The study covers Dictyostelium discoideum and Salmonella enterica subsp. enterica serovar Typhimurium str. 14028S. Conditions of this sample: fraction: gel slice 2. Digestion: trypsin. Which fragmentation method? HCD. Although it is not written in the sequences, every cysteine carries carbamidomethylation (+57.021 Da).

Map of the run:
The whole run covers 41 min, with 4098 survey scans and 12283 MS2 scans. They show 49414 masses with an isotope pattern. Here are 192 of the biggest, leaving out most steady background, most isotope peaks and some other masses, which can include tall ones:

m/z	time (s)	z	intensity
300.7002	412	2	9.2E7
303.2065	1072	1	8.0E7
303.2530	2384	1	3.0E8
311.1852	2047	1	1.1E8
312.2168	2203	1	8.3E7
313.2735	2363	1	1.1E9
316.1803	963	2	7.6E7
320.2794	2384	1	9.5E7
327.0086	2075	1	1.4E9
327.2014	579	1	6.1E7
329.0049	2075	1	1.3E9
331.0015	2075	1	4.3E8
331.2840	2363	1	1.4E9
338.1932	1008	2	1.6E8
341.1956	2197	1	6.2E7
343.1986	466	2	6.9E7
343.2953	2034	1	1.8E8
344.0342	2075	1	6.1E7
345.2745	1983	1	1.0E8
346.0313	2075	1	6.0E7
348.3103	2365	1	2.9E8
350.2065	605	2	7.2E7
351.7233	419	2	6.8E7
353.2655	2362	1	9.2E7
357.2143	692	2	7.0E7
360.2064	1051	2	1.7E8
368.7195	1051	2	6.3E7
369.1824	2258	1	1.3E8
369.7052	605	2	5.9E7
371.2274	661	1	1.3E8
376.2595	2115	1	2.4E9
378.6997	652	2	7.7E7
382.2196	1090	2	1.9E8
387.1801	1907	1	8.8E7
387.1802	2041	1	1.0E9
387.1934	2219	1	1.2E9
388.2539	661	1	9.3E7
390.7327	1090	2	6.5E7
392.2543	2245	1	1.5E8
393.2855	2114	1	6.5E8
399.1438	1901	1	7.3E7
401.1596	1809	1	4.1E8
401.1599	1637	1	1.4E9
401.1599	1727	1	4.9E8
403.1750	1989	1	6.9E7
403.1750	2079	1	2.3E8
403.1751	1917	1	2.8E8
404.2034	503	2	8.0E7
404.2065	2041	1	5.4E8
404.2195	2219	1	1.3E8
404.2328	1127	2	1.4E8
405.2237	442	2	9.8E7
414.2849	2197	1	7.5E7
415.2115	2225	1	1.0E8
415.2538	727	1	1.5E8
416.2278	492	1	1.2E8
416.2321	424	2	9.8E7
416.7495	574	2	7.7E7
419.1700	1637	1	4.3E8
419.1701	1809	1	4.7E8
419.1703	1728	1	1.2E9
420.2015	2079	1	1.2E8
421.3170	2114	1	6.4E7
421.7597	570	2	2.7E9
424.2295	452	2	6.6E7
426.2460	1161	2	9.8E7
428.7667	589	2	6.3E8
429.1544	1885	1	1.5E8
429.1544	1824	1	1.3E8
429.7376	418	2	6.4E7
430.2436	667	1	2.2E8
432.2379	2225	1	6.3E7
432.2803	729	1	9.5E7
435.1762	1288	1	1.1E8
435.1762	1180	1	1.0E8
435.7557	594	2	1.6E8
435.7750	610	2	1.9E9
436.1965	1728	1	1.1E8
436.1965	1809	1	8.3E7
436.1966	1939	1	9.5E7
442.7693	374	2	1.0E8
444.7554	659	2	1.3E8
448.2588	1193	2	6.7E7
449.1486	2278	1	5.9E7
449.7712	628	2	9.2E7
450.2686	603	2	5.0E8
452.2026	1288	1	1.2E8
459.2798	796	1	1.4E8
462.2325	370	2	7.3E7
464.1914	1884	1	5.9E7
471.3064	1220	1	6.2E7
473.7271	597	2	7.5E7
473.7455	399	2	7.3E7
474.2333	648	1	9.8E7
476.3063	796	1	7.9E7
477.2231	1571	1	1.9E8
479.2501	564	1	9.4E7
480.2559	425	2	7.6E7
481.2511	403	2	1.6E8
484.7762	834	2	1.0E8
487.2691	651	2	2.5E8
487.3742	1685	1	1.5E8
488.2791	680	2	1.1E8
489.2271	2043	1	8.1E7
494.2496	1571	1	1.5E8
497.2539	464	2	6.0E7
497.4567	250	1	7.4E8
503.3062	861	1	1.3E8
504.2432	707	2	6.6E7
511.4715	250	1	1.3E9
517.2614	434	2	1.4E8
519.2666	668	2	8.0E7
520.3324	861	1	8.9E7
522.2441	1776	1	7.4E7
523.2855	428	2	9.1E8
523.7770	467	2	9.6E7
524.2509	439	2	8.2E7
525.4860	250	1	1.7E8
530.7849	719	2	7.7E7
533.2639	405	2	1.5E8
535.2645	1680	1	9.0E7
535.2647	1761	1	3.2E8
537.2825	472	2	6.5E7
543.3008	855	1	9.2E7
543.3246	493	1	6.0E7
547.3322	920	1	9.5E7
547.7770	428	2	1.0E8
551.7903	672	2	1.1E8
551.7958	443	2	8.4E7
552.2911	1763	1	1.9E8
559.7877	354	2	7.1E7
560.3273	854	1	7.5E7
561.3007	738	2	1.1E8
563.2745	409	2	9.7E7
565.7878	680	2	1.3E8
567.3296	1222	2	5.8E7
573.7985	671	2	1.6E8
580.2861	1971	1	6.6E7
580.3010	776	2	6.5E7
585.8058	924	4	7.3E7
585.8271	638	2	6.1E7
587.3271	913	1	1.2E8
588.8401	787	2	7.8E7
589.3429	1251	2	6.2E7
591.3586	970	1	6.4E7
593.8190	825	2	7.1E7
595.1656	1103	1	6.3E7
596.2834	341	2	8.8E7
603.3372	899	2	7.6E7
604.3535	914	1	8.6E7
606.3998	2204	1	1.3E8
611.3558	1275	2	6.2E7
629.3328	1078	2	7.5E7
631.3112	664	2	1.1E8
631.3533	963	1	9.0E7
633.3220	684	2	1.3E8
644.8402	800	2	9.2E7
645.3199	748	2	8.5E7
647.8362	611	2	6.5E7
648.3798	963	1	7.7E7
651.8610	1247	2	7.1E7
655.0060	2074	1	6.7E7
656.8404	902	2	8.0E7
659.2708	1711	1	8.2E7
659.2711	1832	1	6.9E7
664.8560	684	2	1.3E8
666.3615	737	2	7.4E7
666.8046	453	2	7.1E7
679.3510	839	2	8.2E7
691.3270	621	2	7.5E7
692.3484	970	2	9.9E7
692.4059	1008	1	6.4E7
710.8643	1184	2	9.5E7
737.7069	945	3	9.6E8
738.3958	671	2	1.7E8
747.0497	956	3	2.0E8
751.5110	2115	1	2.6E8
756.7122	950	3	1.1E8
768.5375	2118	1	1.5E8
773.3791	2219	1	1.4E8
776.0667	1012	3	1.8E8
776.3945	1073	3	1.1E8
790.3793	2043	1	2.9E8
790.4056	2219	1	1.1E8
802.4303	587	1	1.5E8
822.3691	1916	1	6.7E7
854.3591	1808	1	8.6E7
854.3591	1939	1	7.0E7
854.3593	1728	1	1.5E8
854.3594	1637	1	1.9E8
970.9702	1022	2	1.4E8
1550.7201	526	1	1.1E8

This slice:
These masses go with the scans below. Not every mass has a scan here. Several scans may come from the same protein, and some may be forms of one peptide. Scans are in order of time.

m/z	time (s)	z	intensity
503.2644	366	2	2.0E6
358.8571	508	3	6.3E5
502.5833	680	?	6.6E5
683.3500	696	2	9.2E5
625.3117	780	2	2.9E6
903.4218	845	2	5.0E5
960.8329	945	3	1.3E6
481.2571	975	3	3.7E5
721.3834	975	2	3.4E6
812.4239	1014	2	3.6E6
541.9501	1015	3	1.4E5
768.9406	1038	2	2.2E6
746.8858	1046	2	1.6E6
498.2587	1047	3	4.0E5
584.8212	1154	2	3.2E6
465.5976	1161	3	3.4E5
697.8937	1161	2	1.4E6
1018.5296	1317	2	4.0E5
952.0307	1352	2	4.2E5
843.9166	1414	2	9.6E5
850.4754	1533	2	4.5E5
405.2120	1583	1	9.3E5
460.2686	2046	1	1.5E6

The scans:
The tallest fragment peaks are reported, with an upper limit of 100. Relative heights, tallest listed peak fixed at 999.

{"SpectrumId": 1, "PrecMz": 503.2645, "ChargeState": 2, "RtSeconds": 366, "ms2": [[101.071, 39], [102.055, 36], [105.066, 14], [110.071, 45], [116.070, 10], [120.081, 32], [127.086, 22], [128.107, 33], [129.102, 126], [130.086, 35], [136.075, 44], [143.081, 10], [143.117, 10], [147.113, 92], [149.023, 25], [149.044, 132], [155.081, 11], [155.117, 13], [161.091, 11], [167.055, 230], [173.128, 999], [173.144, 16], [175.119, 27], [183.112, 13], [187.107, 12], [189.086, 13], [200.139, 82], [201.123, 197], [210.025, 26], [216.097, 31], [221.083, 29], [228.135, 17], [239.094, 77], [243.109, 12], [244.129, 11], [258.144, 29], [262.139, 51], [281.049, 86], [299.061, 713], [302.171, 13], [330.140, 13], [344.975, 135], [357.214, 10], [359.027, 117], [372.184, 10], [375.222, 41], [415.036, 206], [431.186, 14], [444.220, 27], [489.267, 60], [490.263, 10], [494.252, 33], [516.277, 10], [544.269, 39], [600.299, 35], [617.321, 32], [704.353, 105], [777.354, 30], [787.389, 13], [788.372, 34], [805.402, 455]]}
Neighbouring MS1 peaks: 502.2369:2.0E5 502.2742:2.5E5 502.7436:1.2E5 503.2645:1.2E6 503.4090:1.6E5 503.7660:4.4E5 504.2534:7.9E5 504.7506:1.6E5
Annotation:
101.071 imm Q
129.102 y1-18
130.086 y1-17
147.113 y1
161.091 int TS-28
173.128 a2
183.112 b2-18
189.086 int TS
200.139 int NL-28
201.123 b2
216.097 int SQ
228.135 int NL
243.109 int QN
244.129 y2-18
262.139 y2
302.171 b3
330.140 int SQN
357.214 y3-18
375.222 y3
431.186 int TSQN
489.267 y4
494.252 p-18(2+)
600.299 y5-17
617.321 y5
704.353 y6
787.389 y7-18
788.372 y7-17
805.402 y7
Plausible peptides:
#1 SITSQNLDK (prob. 99%)

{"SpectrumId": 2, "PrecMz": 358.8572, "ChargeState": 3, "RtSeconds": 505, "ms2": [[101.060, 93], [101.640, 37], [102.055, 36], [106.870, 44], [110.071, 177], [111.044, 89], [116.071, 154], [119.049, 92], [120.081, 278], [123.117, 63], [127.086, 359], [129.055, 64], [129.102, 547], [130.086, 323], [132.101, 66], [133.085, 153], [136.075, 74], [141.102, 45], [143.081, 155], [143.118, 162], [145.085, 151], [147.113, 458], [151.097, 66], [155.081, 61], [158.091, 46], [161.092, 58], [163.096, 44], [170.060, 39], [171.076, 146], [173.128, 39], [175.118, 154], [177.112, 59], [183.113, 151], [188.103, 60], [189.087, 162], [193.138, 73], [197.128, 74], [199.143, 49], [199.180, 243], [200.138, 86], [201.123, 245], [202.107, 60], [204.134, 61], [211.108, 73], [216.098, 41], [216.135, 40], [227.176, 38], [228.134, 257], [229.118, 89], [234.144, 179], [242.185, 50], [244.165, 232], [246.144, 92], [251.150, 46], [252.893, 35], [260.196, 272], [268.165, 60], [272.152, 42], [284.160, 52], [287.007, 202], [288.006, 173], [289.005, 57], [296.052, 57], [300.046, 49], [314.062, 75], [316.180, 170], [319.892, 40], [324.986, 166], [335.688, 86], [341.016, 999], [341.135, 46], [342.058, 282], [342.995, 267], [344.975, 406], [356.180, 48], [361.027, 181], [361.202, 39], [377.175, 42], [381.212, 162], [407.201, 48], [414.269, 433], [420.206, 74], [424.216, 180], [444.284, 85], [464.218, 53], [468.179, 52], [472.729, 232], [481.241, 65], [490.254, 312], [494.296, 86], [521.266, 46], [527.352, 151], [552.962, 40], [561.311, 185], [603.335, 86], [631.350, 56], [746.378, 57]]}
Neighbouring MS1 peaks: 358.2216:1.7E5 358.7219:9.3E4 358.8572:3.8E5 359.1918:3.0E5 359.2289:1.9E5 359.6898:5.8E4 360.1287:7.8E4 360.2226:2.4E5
Annotation:
110.071 imm H
120.081 imm F
129.102 y1-18
130.086 y1-17
147.113 y1
200.138 a2
211.108 b2-17
216.135 y2-18
228.134 b2
234.144 y2
316.180 y5(2+)
381.212 y3
424.216 y7(2+)
468.179 int NTDH
472.729 y8-17(2+)
481.241 y8(2+)
494.296 y4
631.350 y5
746.378 y6
Plausible peptides:
#1 LNTDHIFSK (prob. 99%)

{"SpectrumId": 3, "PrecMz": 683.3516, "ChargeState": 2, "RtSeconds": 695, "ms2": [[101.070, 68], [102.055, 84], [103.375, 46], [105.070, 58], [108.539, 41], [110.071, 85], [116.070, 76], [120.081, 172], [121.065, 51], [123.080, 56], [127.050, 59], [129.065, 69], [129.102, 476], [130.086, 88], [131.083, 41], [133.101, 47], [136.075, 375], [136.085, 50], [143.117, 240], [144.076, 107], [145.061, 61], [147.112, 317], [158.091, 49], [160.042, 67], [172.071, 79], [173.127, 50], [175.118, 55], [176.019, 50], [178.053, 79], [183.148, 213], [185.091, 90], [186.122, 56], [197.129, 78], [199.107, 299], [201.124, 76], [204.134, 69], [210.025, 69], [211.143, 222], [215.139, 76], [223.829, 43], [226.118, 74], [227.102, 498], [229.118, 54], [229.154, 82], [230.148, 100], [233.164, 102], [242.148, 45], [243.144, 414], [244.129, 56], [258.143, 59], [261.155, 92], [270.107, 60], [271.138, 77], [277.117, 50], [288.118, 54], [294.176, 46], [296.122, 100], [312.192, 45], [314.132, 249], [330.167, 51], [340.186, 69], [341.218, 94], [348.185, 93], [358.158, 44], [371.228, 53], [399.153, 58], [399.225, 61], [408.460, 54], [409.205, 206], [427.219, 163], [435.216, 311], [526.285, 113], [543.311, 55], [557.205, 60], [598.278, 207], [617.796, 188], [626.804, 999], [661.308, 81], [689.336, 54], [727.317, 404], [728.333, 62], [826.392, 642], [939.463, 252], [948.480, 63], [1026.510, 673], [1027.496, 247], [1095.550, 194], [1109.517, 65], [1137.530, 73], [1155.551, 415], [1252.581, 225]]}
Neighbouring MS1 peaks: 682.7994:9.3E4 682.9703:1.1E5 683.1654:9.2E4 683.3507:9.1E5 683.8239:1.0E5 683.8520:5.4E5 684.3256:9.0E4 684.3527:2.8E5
Annotation:
102.055 imm E
129.102 y1-18
130.086 y1-17
136.075 imm Y
147.112 y1
173.127 int SI-28
183.148 a2
199.107 int PE-28
201.124 int SI
211.143 b2
227.102 int PE
229.118 int VE
243.144 y2-18
244.129 y2-17
261.155 y2
296.122 int PES-18
312.192 a3
314.132 int PES
330.167 int ESI
340.186 b3
348.185 y3
399.225 a4
409.205 b4-18
427.219 b4
435.216 y4
526.285 int PESIV
598.278 y5
617.796 y11-18(2+)
626.804 y11(2+)
727.317 y6
826.392 y7
939.463 y8
1026.510 y9
1137.530 y10-18
1155.551 y10
1252.581 y11
Plausible peptides:
#1 IPESIVEYSSNK (prob. 99%)

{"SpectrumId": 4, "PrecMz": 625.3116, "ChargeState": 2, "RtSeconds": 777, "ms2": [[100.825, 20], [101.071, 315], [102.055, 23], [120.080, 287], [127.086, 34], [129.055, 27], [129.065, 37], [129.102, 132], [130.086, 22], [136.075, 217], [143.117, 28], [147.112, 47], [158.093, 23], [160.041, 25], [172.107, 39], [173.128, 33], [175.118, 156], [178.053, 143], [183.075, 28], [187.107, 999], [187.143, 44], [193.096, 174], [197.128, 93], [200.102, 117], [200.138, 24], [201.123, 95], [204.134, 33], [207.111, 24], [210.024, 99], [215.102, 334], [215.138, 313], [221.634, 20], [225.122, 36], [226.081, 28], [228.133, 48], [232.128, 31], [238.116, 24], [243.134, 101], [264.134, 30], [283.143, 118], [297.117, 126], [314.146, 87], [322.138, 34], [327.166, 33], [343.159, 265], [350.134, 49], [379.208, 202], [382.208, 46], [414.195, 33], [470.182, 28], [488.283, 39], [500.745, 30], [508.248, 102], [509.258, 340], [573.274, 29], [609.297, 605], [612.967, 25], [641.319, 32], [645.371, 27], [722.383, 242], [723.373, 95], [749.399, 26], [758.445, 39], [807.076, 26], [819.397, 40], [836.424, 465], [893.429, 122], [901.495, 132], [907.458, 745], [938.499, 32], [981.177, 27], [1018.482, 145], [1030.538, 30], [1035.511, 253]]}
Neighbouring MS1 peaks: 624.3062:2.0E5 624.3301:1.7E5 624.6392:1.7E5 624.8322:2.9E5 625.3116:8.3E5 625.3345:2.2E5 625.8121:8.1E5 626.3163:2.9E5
Annotation:
101.071 imm Q
102.055 imm E
120.080 imm F
158.093 y1-17
172.107 int QA-28
175.118 y1
187.107 a2
187.143 int IT-28
197.128 int IT-18
200.102 int QA
200.138 int VQ-28
215.102 b2
215.138 int IT
228.133 int VQ
314.146 int QAN
343.159 b3
379.208 y3
414.195 b4
508.248 y4
509.258 y9-18(2+)
609.297 y5
641.319 b6
722.383 y6
819.397 y7-17
836.424 y7
907.458 y8
1018.482 y9-17
1035.511 y9
Plausible peptides:
#1 DVQANITEGFR (prob. 99%)

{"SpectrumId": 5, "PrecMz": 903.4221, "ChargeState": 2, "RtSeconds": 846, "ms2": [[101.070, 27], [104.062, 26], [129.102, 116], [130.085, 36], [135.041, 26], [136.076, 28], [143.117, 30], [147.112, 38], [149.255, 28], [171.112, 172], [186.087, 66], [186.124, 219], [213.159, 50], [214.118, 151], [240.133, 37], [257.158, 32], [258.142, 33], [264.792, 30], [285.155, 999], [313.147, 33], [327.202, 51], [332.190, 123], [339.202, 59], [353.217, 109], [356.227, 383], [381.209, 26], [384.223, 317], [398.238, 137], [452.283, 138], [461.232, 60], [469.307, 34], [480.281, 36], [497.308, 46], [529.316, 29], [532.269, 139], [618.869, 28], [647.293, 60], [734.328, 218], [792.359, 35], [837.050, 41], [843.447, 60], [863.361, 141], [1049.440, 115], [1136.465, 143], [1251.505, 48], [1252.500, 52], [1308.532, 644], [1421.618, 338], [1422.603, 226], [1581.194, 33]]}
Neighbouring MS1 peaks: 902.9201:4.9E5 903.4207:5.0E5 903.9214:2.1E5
Annotation:
101.070 imm Q
129.102 y1-18
130.085 y1-17
143.117 a2
147.112 y1
171.112 b2
186.087 int AN
186.124 int NV-28
213.159 int VL
214.118 int NV
257.158 a3
258.142 y2-17
285.155 b3
327.202 int NVL
332.190 y3
356.227 a4
384.223 b4
398.238 int ANVL
461.232 y4
469.307 a5
480.281 b5-17
497.308 b5
532.269 y5
647.293 y6
734.328 y7
863.361 y8
1049.440 y9
1136.465 y10
1251.505 y11
1252.500 y11 M+1
1308.532 y12
1421.618 y13
Plausible peptides:
#1 VANVLGDSWESDAEGQK selected as M+1 (prob. 99%)

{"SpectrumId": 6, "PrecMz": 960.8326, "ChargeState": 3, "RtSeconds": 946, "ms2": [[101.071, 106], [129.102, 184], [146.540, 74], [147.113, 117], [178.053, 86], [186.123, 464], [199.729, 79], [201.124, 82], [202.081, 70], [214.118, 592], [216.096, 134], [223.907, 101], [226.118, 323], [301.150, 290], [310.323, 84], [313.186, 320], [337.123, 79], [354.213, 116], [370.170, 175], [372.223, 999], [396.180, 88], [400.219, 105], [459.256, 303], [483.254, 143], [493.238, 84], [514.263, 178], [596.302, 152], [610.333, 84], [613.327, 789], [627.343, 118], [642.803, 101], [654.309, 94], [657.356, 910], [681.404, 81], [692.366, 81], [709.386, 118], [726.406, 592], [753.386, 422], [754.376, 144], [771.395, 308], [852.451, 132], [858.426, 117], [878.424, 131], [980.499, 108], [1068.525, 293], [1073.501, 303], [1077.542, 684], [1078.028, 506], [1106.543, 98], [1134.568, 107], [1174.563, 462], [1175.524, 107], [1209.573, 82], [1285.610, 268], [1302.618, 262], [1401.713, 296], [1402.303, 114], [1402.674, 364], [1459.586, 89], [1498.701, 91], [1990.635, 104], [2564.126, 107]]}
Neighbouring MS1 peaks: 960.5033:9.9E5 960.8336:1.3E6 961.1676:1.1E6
Annotation:
101.071 imm Q
129.102 y1-18
147.113 y1
186.123 a2
202.081 int SN
214.118 b2
216.096 int SQ
226.118 int PQ
301.150 int VSN
313.186 b3
354.213 y3-18
370.170 int PGSQ
372.223 y3
400.219 b4
459.256 y4
483.254 int PGSQL
514.263 b5
596.302 b6-17
613.327 b6
642.803 y12-18(2+)
657.356 y6
709.386 b7-17
726.406 b7
753.386 y7-18
754.376 y7-17
771.395 y7
858.426 y8
1068.525 y22-18(2+)
1073.501 y10
1077.542 y22(2+)
1174.563 y11
1285.610 y12-17
1302.618 y12
1401.713 y13
Plausible peptides:
#1 NVVSNVLPGSQLGGGVVQTNTSNPTSPQK selected as M+1 (prob. 95%)

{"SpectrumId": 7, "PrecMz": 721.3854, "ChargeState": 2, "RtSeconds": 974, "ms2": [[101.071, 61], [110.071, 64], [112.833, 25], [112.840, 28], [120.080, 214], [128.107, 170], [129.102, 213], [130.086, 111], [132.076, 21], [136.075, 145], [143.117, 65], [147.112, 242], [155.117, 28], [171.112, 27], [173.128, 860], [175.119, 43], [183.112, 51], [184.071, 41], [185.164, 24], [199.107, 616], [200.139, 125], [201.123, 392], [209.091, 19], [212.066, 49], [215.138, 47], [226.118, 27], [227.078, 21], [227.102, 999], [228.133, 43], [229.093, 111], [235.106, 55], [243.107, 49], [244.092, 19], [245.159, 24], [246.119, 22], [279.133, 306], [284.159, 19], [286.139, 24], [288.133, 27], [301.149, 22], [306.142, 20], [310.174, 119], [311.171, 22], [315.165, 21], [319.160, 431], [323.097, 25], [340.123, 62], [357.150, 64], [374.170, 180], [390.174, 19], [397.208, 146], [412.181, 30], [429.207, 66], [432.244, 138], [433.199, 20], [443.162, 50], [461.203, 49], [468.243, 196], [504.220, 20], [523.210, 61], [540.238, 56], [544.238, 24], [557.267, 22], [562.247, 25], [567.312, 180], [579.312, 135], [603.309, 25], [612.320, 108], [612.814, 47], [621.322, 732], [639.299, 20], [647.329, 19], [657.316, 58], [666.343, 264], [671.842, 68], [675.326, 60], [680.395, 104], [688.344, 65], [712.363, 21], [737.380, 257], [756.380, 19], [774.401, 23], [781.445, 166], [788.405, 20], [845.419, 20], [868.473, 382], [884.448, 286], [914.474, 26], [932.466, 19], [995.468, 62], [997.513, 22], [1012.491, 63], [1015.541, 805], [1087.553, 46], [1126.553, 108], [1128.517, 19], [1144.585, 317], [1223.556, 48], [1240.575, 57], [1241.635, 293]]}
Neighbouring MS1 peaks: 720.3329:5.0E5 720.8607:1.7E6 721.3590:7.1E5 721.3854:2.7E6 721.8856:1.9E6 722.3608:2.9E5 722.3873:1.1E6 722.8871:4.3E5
Annotation:
120.080 imm F
129.102 y1-18
130.086 y1-17
136.075 imm Y
143.117 int VA-28
147.112 y1
171.112 int VA
173.128 a2
183.112 b2-18
199.107 int TP
201.123 b2
209.091 int PE-18
215.138 int TL
227.102 int PE
235.106 int FS
310.174 y2
374.170 int PEF
397.208 y3
461.203 int PEFS
468.243 y4
562.247 int PEFST
567.312 y5
612.320 y11-18(2+)
612.814 y11-17(2+)
621.322 y11(2+)
671.842 y12(2+)
680.395 y6
781.445 y7
868.473 y8
1015.541 y9
1144.585 y10
1241.635 y11
Plausible peptides:
#1 VTPEFSTLVASYK (prob. 99%)

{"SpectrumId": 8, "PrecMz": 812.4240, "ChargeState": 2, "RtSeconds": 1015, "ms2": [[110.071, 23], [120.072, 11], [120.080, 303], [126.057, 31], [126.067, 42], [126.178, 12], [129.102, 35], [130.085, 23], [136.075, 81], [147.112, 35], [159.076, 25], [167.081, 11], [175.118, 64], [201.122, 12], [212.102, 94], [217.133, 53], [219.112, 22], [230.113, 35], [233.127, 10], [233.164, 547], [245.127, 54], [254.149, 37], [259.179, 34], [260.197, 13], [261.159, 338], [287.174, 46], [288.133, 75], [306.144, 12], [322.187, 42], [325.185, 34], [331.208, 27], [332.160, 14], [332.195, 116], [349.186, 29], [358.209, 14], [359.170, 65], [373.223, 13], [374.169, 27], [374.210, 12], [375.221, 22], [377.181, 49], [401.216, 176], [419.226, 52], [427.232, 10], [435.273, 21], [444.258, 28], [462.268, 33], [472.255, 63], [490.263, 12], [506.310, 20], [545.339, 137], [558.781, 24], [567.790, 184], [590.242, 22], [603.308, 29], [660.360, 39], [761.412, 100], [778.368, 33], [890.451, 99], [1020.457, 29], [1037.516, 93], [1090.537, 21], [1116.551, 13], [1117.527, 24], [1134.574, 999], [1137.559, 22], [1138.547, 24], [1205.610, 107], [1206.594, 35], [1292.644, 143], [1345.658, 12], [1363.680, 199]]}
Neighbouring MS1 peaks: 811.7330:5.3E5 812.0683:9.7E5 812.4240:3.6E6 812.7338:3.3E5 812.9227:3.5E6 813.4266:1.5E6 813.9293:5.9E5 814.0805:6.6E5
Annotation:
120.080 imm F
159.076 int AS
175.118 y1
212.102 int ASA-18
217.133 int PF-28
230.113 int ASA
233.164 a2
245.127 int PF
261.159 b2
331.208 y3
332.195 b3
374.169 int PFE
401.216 b4-18
419.226 b4
462.268 a5
472.255 b5-18
490.263 b5
545.339 y5
558.781 y10-18(2+)
567.790 y10(2+)
590.242 int PFETD
603.308 y11(2+)
660.360 y6
761.412 y7
890.451 y8
1037.516 y9
1134.574 y10
1205.610 y11
1292.644 y12
1345.658 y13-18
1363.680 y13
Plausible peptides:
#1 FIASAPFETDTIGVR (prob. 99%)
Probably mixed in: ALHLAGPESFNYLNQSGCVDIK, charge 3, m/z 811.74; its peaks: y1 147.112, y2 260.197, b3 322.187, y3 375.221, b5 506.310, y7 778.368, b11 1137.559

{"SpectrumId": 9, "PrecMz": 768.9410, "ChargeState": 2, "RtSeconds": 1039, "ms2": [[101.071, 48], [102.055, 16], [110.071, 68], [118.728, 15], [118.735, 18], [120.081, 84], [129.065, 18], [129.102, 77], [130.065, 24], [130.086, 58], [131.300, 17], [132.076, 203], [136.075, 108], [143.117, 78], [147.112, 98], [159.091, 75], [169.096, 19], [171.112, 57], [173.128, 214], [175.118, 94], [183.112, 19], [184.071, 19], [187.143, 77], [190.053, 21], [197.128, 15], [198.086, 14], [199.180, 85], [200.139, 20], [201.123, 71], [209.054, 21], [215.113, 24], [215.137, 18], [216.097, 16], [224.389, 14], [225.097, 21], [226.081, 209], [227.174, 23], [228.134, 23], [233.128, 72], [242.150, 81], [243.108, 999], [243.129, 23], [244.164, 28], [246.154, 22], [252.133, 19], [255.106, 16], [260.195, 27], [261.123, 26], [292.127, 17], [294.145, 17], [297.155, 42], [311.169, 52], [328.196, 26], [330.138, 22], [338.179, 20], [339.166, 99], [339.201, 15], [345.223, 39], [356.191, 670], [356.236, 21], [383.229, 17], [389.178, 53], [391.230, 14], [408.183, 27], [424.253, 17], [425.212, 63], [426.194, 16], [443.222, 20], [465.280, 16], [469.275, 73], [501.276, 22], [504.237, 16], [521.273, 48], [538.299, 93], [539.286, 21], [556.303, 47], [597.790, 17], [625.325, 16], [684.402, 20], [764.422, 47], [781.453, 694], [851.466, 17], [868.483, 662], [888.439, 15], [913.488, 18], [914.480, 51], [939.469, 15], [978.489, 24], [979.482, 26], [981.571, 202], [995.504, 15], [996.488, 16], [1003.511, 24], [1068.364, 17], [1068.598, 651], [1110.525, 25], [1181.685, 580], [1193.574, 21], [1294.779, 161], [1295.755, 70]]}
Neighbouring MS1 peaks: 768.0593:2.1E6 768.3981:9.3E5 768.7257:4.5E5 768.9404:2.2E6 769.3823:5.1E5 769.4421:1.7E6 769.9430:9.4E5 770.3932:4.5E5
Annotation:
101.071 imm Q
102.055 imm E
143.117 int VA-28
171.112 int VA
173.128 int LS-28
175.118 y1
183.112 int LS-18
199.180 int IL-28
201.123 int LS
215.113 a2
225.097 b2-18
226.081 b2-17
227.174 int IL
242.150 int QI
243.108 b2
246.154 y2
328.196 a3
338.179 b3-18
339.166 b3-17
345.223 y3
356.191 b3
391.230 y7(2+)
469.275 b4
538.299 b5-18
539.286 b5-17
556.303 b5
684.402 y6
764.422 y7-17
781.453 y7
851.466 y8-17
868.483 y8
981.571 y9
1068.598 y10
1181.685 y11
1294.779 y12
Plausible peptides:
#1 NQILSLSPPLEVAR (prob. 99%)

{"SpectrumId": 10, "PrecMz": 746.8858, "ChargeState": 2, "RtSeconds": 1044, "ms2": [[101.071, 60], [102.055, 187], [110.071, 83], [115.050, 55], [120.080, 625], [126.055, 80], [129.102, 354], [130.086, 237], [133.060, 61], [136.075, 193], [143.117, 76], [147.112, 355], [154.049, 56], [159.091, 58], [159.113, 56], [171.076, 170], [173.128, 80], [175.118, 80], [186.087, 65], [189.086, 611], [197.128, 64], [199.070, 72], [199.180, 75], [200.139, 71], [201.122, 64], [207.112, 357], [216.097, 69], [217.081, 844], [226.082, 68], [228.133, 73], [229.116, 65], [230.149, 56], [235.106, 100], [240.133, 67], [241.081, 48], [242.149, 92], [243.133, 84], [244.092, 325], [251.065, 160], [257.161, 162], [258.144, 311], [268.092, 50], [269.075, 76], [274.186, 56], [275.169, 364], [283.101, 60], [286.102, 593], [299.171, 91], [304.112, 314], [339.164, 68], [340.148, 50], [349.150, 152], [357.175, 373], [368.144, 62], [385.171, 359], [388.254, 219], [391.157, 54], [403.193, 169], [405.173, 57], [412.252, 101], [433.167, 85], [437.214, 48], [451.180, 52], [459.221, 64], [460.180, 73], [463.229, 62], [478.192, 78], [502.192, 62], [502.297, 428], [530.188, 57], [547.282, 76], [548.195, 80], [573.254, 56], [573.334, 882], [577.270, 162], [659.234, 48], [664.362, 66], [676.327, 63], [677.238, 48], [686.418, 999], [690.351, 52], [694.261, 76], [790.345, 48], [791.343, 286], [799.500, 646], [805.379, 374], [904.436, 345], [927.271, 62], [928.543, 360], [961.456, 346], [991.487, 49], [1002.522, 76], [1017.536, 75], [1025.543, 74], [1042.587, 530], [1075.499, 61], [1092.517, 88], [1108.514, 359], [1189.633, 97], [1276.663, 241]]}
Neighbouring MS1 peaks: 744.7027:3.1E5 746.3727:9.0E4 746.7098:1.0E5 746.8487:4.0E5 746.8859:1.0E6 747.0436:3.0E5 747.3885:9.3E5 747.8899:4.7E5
Annotation:
101.071 imm Q
102.055 imm E
120.080 imm F
129.102 y1-18
130.086 y1-17
147.112 y1
186.087 int AN
189.086 a2
199.070 b2-18
200.139 int NI-28
207.112 int SF-28
216.097 int NE-28
217.081 b2
226.082 int NE-18
228.133 int NI
235.106 int SF
242.149 int IQ
243.133 int EI
244.092 int NE
257.161 y2-18
258.144 y2-17
275.169 y2
286.102 b3-18
299.171 int IAN
304.112 b3
339.164 int NEI-18
349.150 int SFN
357.175 int NEI
388.254 y3
391.157 int FNE
412.252 int IIAN
433.167 b4-18
451.180 b4
478.192 int ESFN
502.297 y4
548.195 b5-17
573.334 y5
677.238 b6-17
686.418 y6
694.261 b6
799.500 y7
928.543 y8
1042.587 y9
Plausible peptides:
#1 SESFNEIIANIQK (prob. 99%)

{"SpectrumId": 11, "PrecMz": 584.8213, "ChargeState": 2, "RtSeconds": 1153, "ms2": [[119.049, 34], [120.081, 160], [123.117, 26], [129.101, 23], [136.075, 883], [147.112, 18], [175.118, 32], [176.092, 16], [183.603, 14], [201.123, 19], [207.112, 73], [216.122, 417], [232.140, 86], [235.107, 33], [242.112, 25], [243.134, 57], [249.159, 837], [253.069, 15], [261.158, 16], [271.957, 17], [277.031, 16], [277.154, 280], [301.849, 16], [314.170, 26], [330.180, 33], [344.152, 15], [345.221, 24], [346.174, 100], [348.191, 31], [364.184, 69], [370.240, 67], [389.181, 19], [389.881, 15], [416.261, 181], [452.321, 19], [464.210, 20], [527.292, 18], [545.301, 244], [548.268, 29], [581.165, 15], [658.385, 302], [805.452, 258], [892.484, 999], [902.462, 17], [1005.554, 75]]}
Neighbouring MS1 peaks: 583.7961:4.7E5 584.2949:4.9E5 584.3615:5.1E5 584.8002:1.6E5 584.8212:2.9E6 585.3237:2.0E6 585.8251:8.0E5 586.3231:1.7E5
Annotation:
120.081 imm F
136.075 imm Y
175.118 y1
201.123 int LS
207.112 int SF-28
232.140 y2
235.107 int SF
243.134 int LE
249.159 a2
261.158 int FL
277.154 b2
314.170 int LEA
330.180 int LSF-18
345.221 y3
346.174 b3-18
348.191 int LSF
364.184 b3
416.261 y4
527.292 y5-18
545.301 y5
658.385 y6
805.452 y7
892.484 y8
Plausible peptides:
#1 YLSFLEAIGR (prob. 99%)

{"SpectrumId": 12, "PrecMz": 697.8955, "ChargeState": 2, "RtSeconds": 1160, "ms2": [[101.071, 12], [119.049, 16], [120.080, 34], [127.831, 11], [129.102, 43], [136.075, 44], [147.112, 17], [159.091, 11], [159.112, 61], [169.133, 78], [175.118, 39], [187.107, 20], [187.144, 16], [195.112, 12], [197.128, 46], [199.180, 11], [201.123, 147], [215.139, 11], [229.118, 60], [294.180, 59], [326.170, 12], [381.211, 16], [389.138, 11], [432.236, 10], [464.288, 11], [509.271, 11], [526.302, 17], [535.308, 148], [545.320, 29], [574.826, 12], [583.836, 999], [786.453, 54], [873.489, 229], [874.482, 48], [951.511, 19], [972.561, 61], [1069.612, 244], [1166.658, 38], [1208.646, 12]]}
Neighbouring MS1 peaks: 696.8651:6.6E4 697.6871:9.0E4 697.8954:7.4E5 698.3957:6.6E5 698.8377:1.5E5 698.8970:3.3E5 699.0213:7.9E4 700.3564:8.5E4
Annotation:
159.091 imm W
159.112 int VS-28
169.133 int PV-28
175.118 y1
187.107 int VS
195.112 int PP
197.128 int PV
201.123 a2
229.118 b2
294.180 int PPV
326.170 b3
381.211 int PPVS
432.236 y3
509.271 int PPVSGA
526.302 y10-18(2+)
535.308 y10(2+)
545.320 y4
574.826 y11-18(2+)
583.836 y11(2+)
786.453 y7
873.489 y8
972.561 y9
1069.612 y10
1166.658 y11
Plausible peptides:
#1 DLPPVSGAIIWAR (prob. 99%)

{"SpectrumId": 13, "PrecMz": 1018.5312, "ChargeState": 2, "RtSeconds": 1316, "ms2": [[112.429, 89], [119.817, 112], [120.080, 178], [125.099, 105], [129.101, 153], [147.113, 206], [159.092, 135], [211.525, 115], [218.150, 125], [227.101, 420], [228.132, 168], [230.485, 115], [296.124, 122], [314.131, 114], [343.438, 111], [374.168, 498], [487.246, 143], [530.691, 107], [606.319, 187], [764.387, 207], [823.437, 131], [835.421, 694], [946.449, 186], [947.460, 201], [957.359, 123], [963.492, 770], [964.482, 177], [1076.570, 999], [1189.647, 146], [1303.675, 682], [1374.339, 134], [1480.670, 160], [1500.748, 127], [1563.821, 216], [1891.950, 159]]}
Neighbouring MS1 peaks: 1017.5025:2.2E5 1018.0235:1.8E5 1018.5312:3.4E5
Annotation:
120.080 imm F
129.101 y1-18
147.113 y1
159.092 imm W
218.150 y2
227.101 int PE
228.132 int LN
314.131 int SPE
374.168 int PEF
606.319 y5
764.387 y7
835.421 y8
946.449 y9-17
947.460 y9-17 M+1
963.492 y9
1076.570 y10
1189.647 y11
1303.675 y12
1563.821 y14
Plausible peptides:
#1 ASSPEFLNLLQAGTTTWAK selected as M+1 (prob. 99%)

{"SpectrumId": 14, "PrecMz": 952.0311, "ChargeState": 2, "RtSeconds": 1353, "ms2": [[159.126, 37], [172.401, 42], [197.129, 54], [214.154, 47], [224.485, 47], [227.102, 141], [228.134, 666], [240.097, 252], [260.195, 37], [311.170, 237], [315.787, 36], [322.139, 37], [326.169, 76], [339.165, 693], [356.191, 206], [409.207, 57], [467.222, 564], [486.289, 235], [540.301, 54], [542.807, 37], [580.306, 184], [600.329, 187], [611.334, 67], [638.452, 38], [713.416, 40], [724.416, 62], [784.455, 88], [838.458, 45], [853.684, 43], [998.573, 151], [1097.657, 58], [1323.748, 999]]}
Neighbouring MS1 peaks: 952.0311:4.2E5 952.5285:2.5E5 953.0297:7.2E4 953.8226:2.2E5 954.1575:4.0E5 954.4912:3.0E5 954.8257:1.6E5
Annotation:
227.102 int PE
228.134 int QV
240.097 b2
260.195 y2
311.170 a3
322.139 b3-17
326.169 int PEV
339.165 b3
356.191 int QVQ
467.222 b4
486.289 y4
540.301 int PEVTL
580.306 b5
600.329 y5
611.334 int PEVTLA
713.416 y6
784.455 y7
998.573 y9
1097.657 y10
1323.748 y12
Plausible peptides:
#1 [Gln->pyro-Glu]-QQVQIPEVTLAINPEIK (prob. 99%)

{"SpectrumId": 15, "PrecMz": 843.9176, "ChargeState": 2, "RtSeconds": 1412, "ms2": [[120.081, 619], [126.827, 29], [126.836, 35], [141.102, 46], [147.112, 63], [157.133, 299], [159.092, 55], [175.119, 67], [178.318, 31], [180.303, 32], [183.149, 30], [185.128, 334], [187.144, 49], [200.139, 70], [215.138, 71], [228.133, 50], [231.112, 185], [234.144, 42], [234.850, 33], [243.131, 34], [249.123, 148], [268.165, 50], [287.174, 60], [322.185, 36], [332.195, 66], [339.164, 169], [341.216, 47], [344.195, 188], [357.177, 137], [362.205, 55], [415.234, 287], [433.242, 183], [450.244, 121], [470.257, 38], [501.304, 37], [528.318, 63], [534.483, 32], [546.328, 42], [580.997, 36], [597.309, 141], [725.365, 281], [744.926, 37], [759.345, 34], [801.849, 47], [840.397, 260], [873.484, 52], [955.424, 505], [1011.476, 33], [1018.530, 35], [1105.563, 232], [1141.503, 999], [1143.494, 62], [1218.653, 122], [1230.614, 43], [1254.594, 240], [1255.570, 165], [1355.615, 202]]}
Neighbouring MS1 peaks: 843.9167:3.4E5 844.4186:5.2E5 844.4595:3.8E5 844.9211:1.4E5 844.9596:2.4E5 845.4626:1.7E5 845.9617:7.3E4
Annotation:
120.081 imm F
157.133 a2
159.092 imm W
175.119 y1
185.128 b2
187.144 int TL-28
215.138 int TL
231.112 int FT-18
249.123 int FT
322.185 y2
332.195 b3
344.195 int LFT-18
362.205 int LFT
415.234 b4-18
433.242 b4
450.244 y4
528.318 b5-18
546.328 b5
597.309 y5
725.365 y6
840.397 y7
955.424 y8
1141.503 y9
1254.594 y10
1355.615 y11
Plausible peptides:
#1 ALFTLWDDQFGAFR (prob. 99%)

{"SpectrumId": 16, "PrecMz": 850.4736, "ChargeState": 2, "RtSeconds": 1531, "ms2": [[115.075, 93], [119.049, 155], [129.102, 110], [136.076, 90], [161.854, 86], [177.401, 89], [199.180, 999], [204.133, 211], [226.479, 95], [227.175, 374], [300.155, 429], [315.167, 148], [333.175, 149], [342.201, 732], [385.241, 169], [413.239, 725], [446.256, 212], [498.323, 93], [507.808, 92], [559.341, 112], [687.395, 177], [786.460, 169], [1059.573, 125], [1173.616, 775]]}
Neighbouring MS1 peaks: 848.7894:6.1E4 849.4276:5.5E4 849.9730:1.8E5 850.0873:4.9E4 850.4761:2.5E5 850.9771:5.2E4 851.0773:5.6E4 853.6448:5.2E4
Annotation:
129.102 y1-18
199.180 a2
204.133 y2
227.175 b2
300.155 int IDA
315.167 y3-18
333.175 y3
342.201 b3
385.241 a4
413.239 b4
446.256 y4
559.341 y5
687.395 y6
786.460 y7
1059.573 y9
1173.616 y10
Plausible peptides:
#1 LIDAINSWVQLIEGK selected as M+1 (prob. 99%)

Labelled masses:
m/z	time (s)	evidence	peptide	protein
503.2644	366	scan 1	SITSQNLDK	dhcA
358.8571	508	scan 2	LNTDHIFSK	dhcA
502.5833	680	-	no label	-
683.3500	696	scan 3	IPESIVEYSSNK	dhcA
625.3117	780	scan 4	DVQANITEGFR	dhcA
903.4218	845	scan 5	VANVLGDSWESDAEGQK selected as M+1	dhcA
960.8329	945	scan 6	NVVSNVLPGSQLGGGVVQTNTSNPTSPQK selected as M+1	dhcA
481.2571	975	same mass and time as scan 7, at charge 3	VTPEFSTLVASYK	dhcA
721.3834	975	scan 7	VTPEFSTLVASYK	dhcA
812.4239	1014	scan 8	FIASAPFETDTIGVR	dhcA
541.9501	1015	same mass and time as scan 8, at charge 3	FIASAPFETDTIGVR	dhcA
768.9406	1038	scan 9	NQILSLSPPLEVAR	dhcA
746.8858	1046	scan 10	SESFNEIIANIQK	dhcA
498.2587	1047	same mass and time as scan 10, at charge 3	SESFNEIIANIQK	dhcA
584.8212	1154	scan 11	YLSFLEAIGR	dhcA
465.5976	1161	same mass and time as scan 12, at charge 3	DLPPVSGAIIWAR	dhcA
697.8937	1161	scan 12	DLPPVSGAIIWAR	dhcA
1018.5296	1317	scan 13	ASSPEFLNLLQAGTTTWAK selected as M+1	dhcA
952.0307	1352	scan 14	[Gln->pyro-Glu]-QQVQIPEVTLAINPEIK	dhcA
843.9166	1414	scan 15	ALFTLWDDQFGAFR	dhcA
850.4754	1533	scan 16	LIDAINSWVQLIEGK selected as M+1	dhcA
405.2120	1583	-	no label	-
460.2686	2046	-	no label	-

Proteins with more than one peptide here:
- Scans 1, 2, 3, 4, 5, 6, 7, 8, 9, 10, 11, 12, 13, 14, 15 and 16: 16 peptides of Dynein heavy chain, cytoplasmic (dhcA, P34036). These scans cover residues 146-157, 212-220, 245-261, 284-302, 361-375, 429-438, 470-483, 527-555, 681-693, 706-722, 734-742, 830-842, 844-854, 905-917, 949-963 and 1031-1044 of its 4730 residues.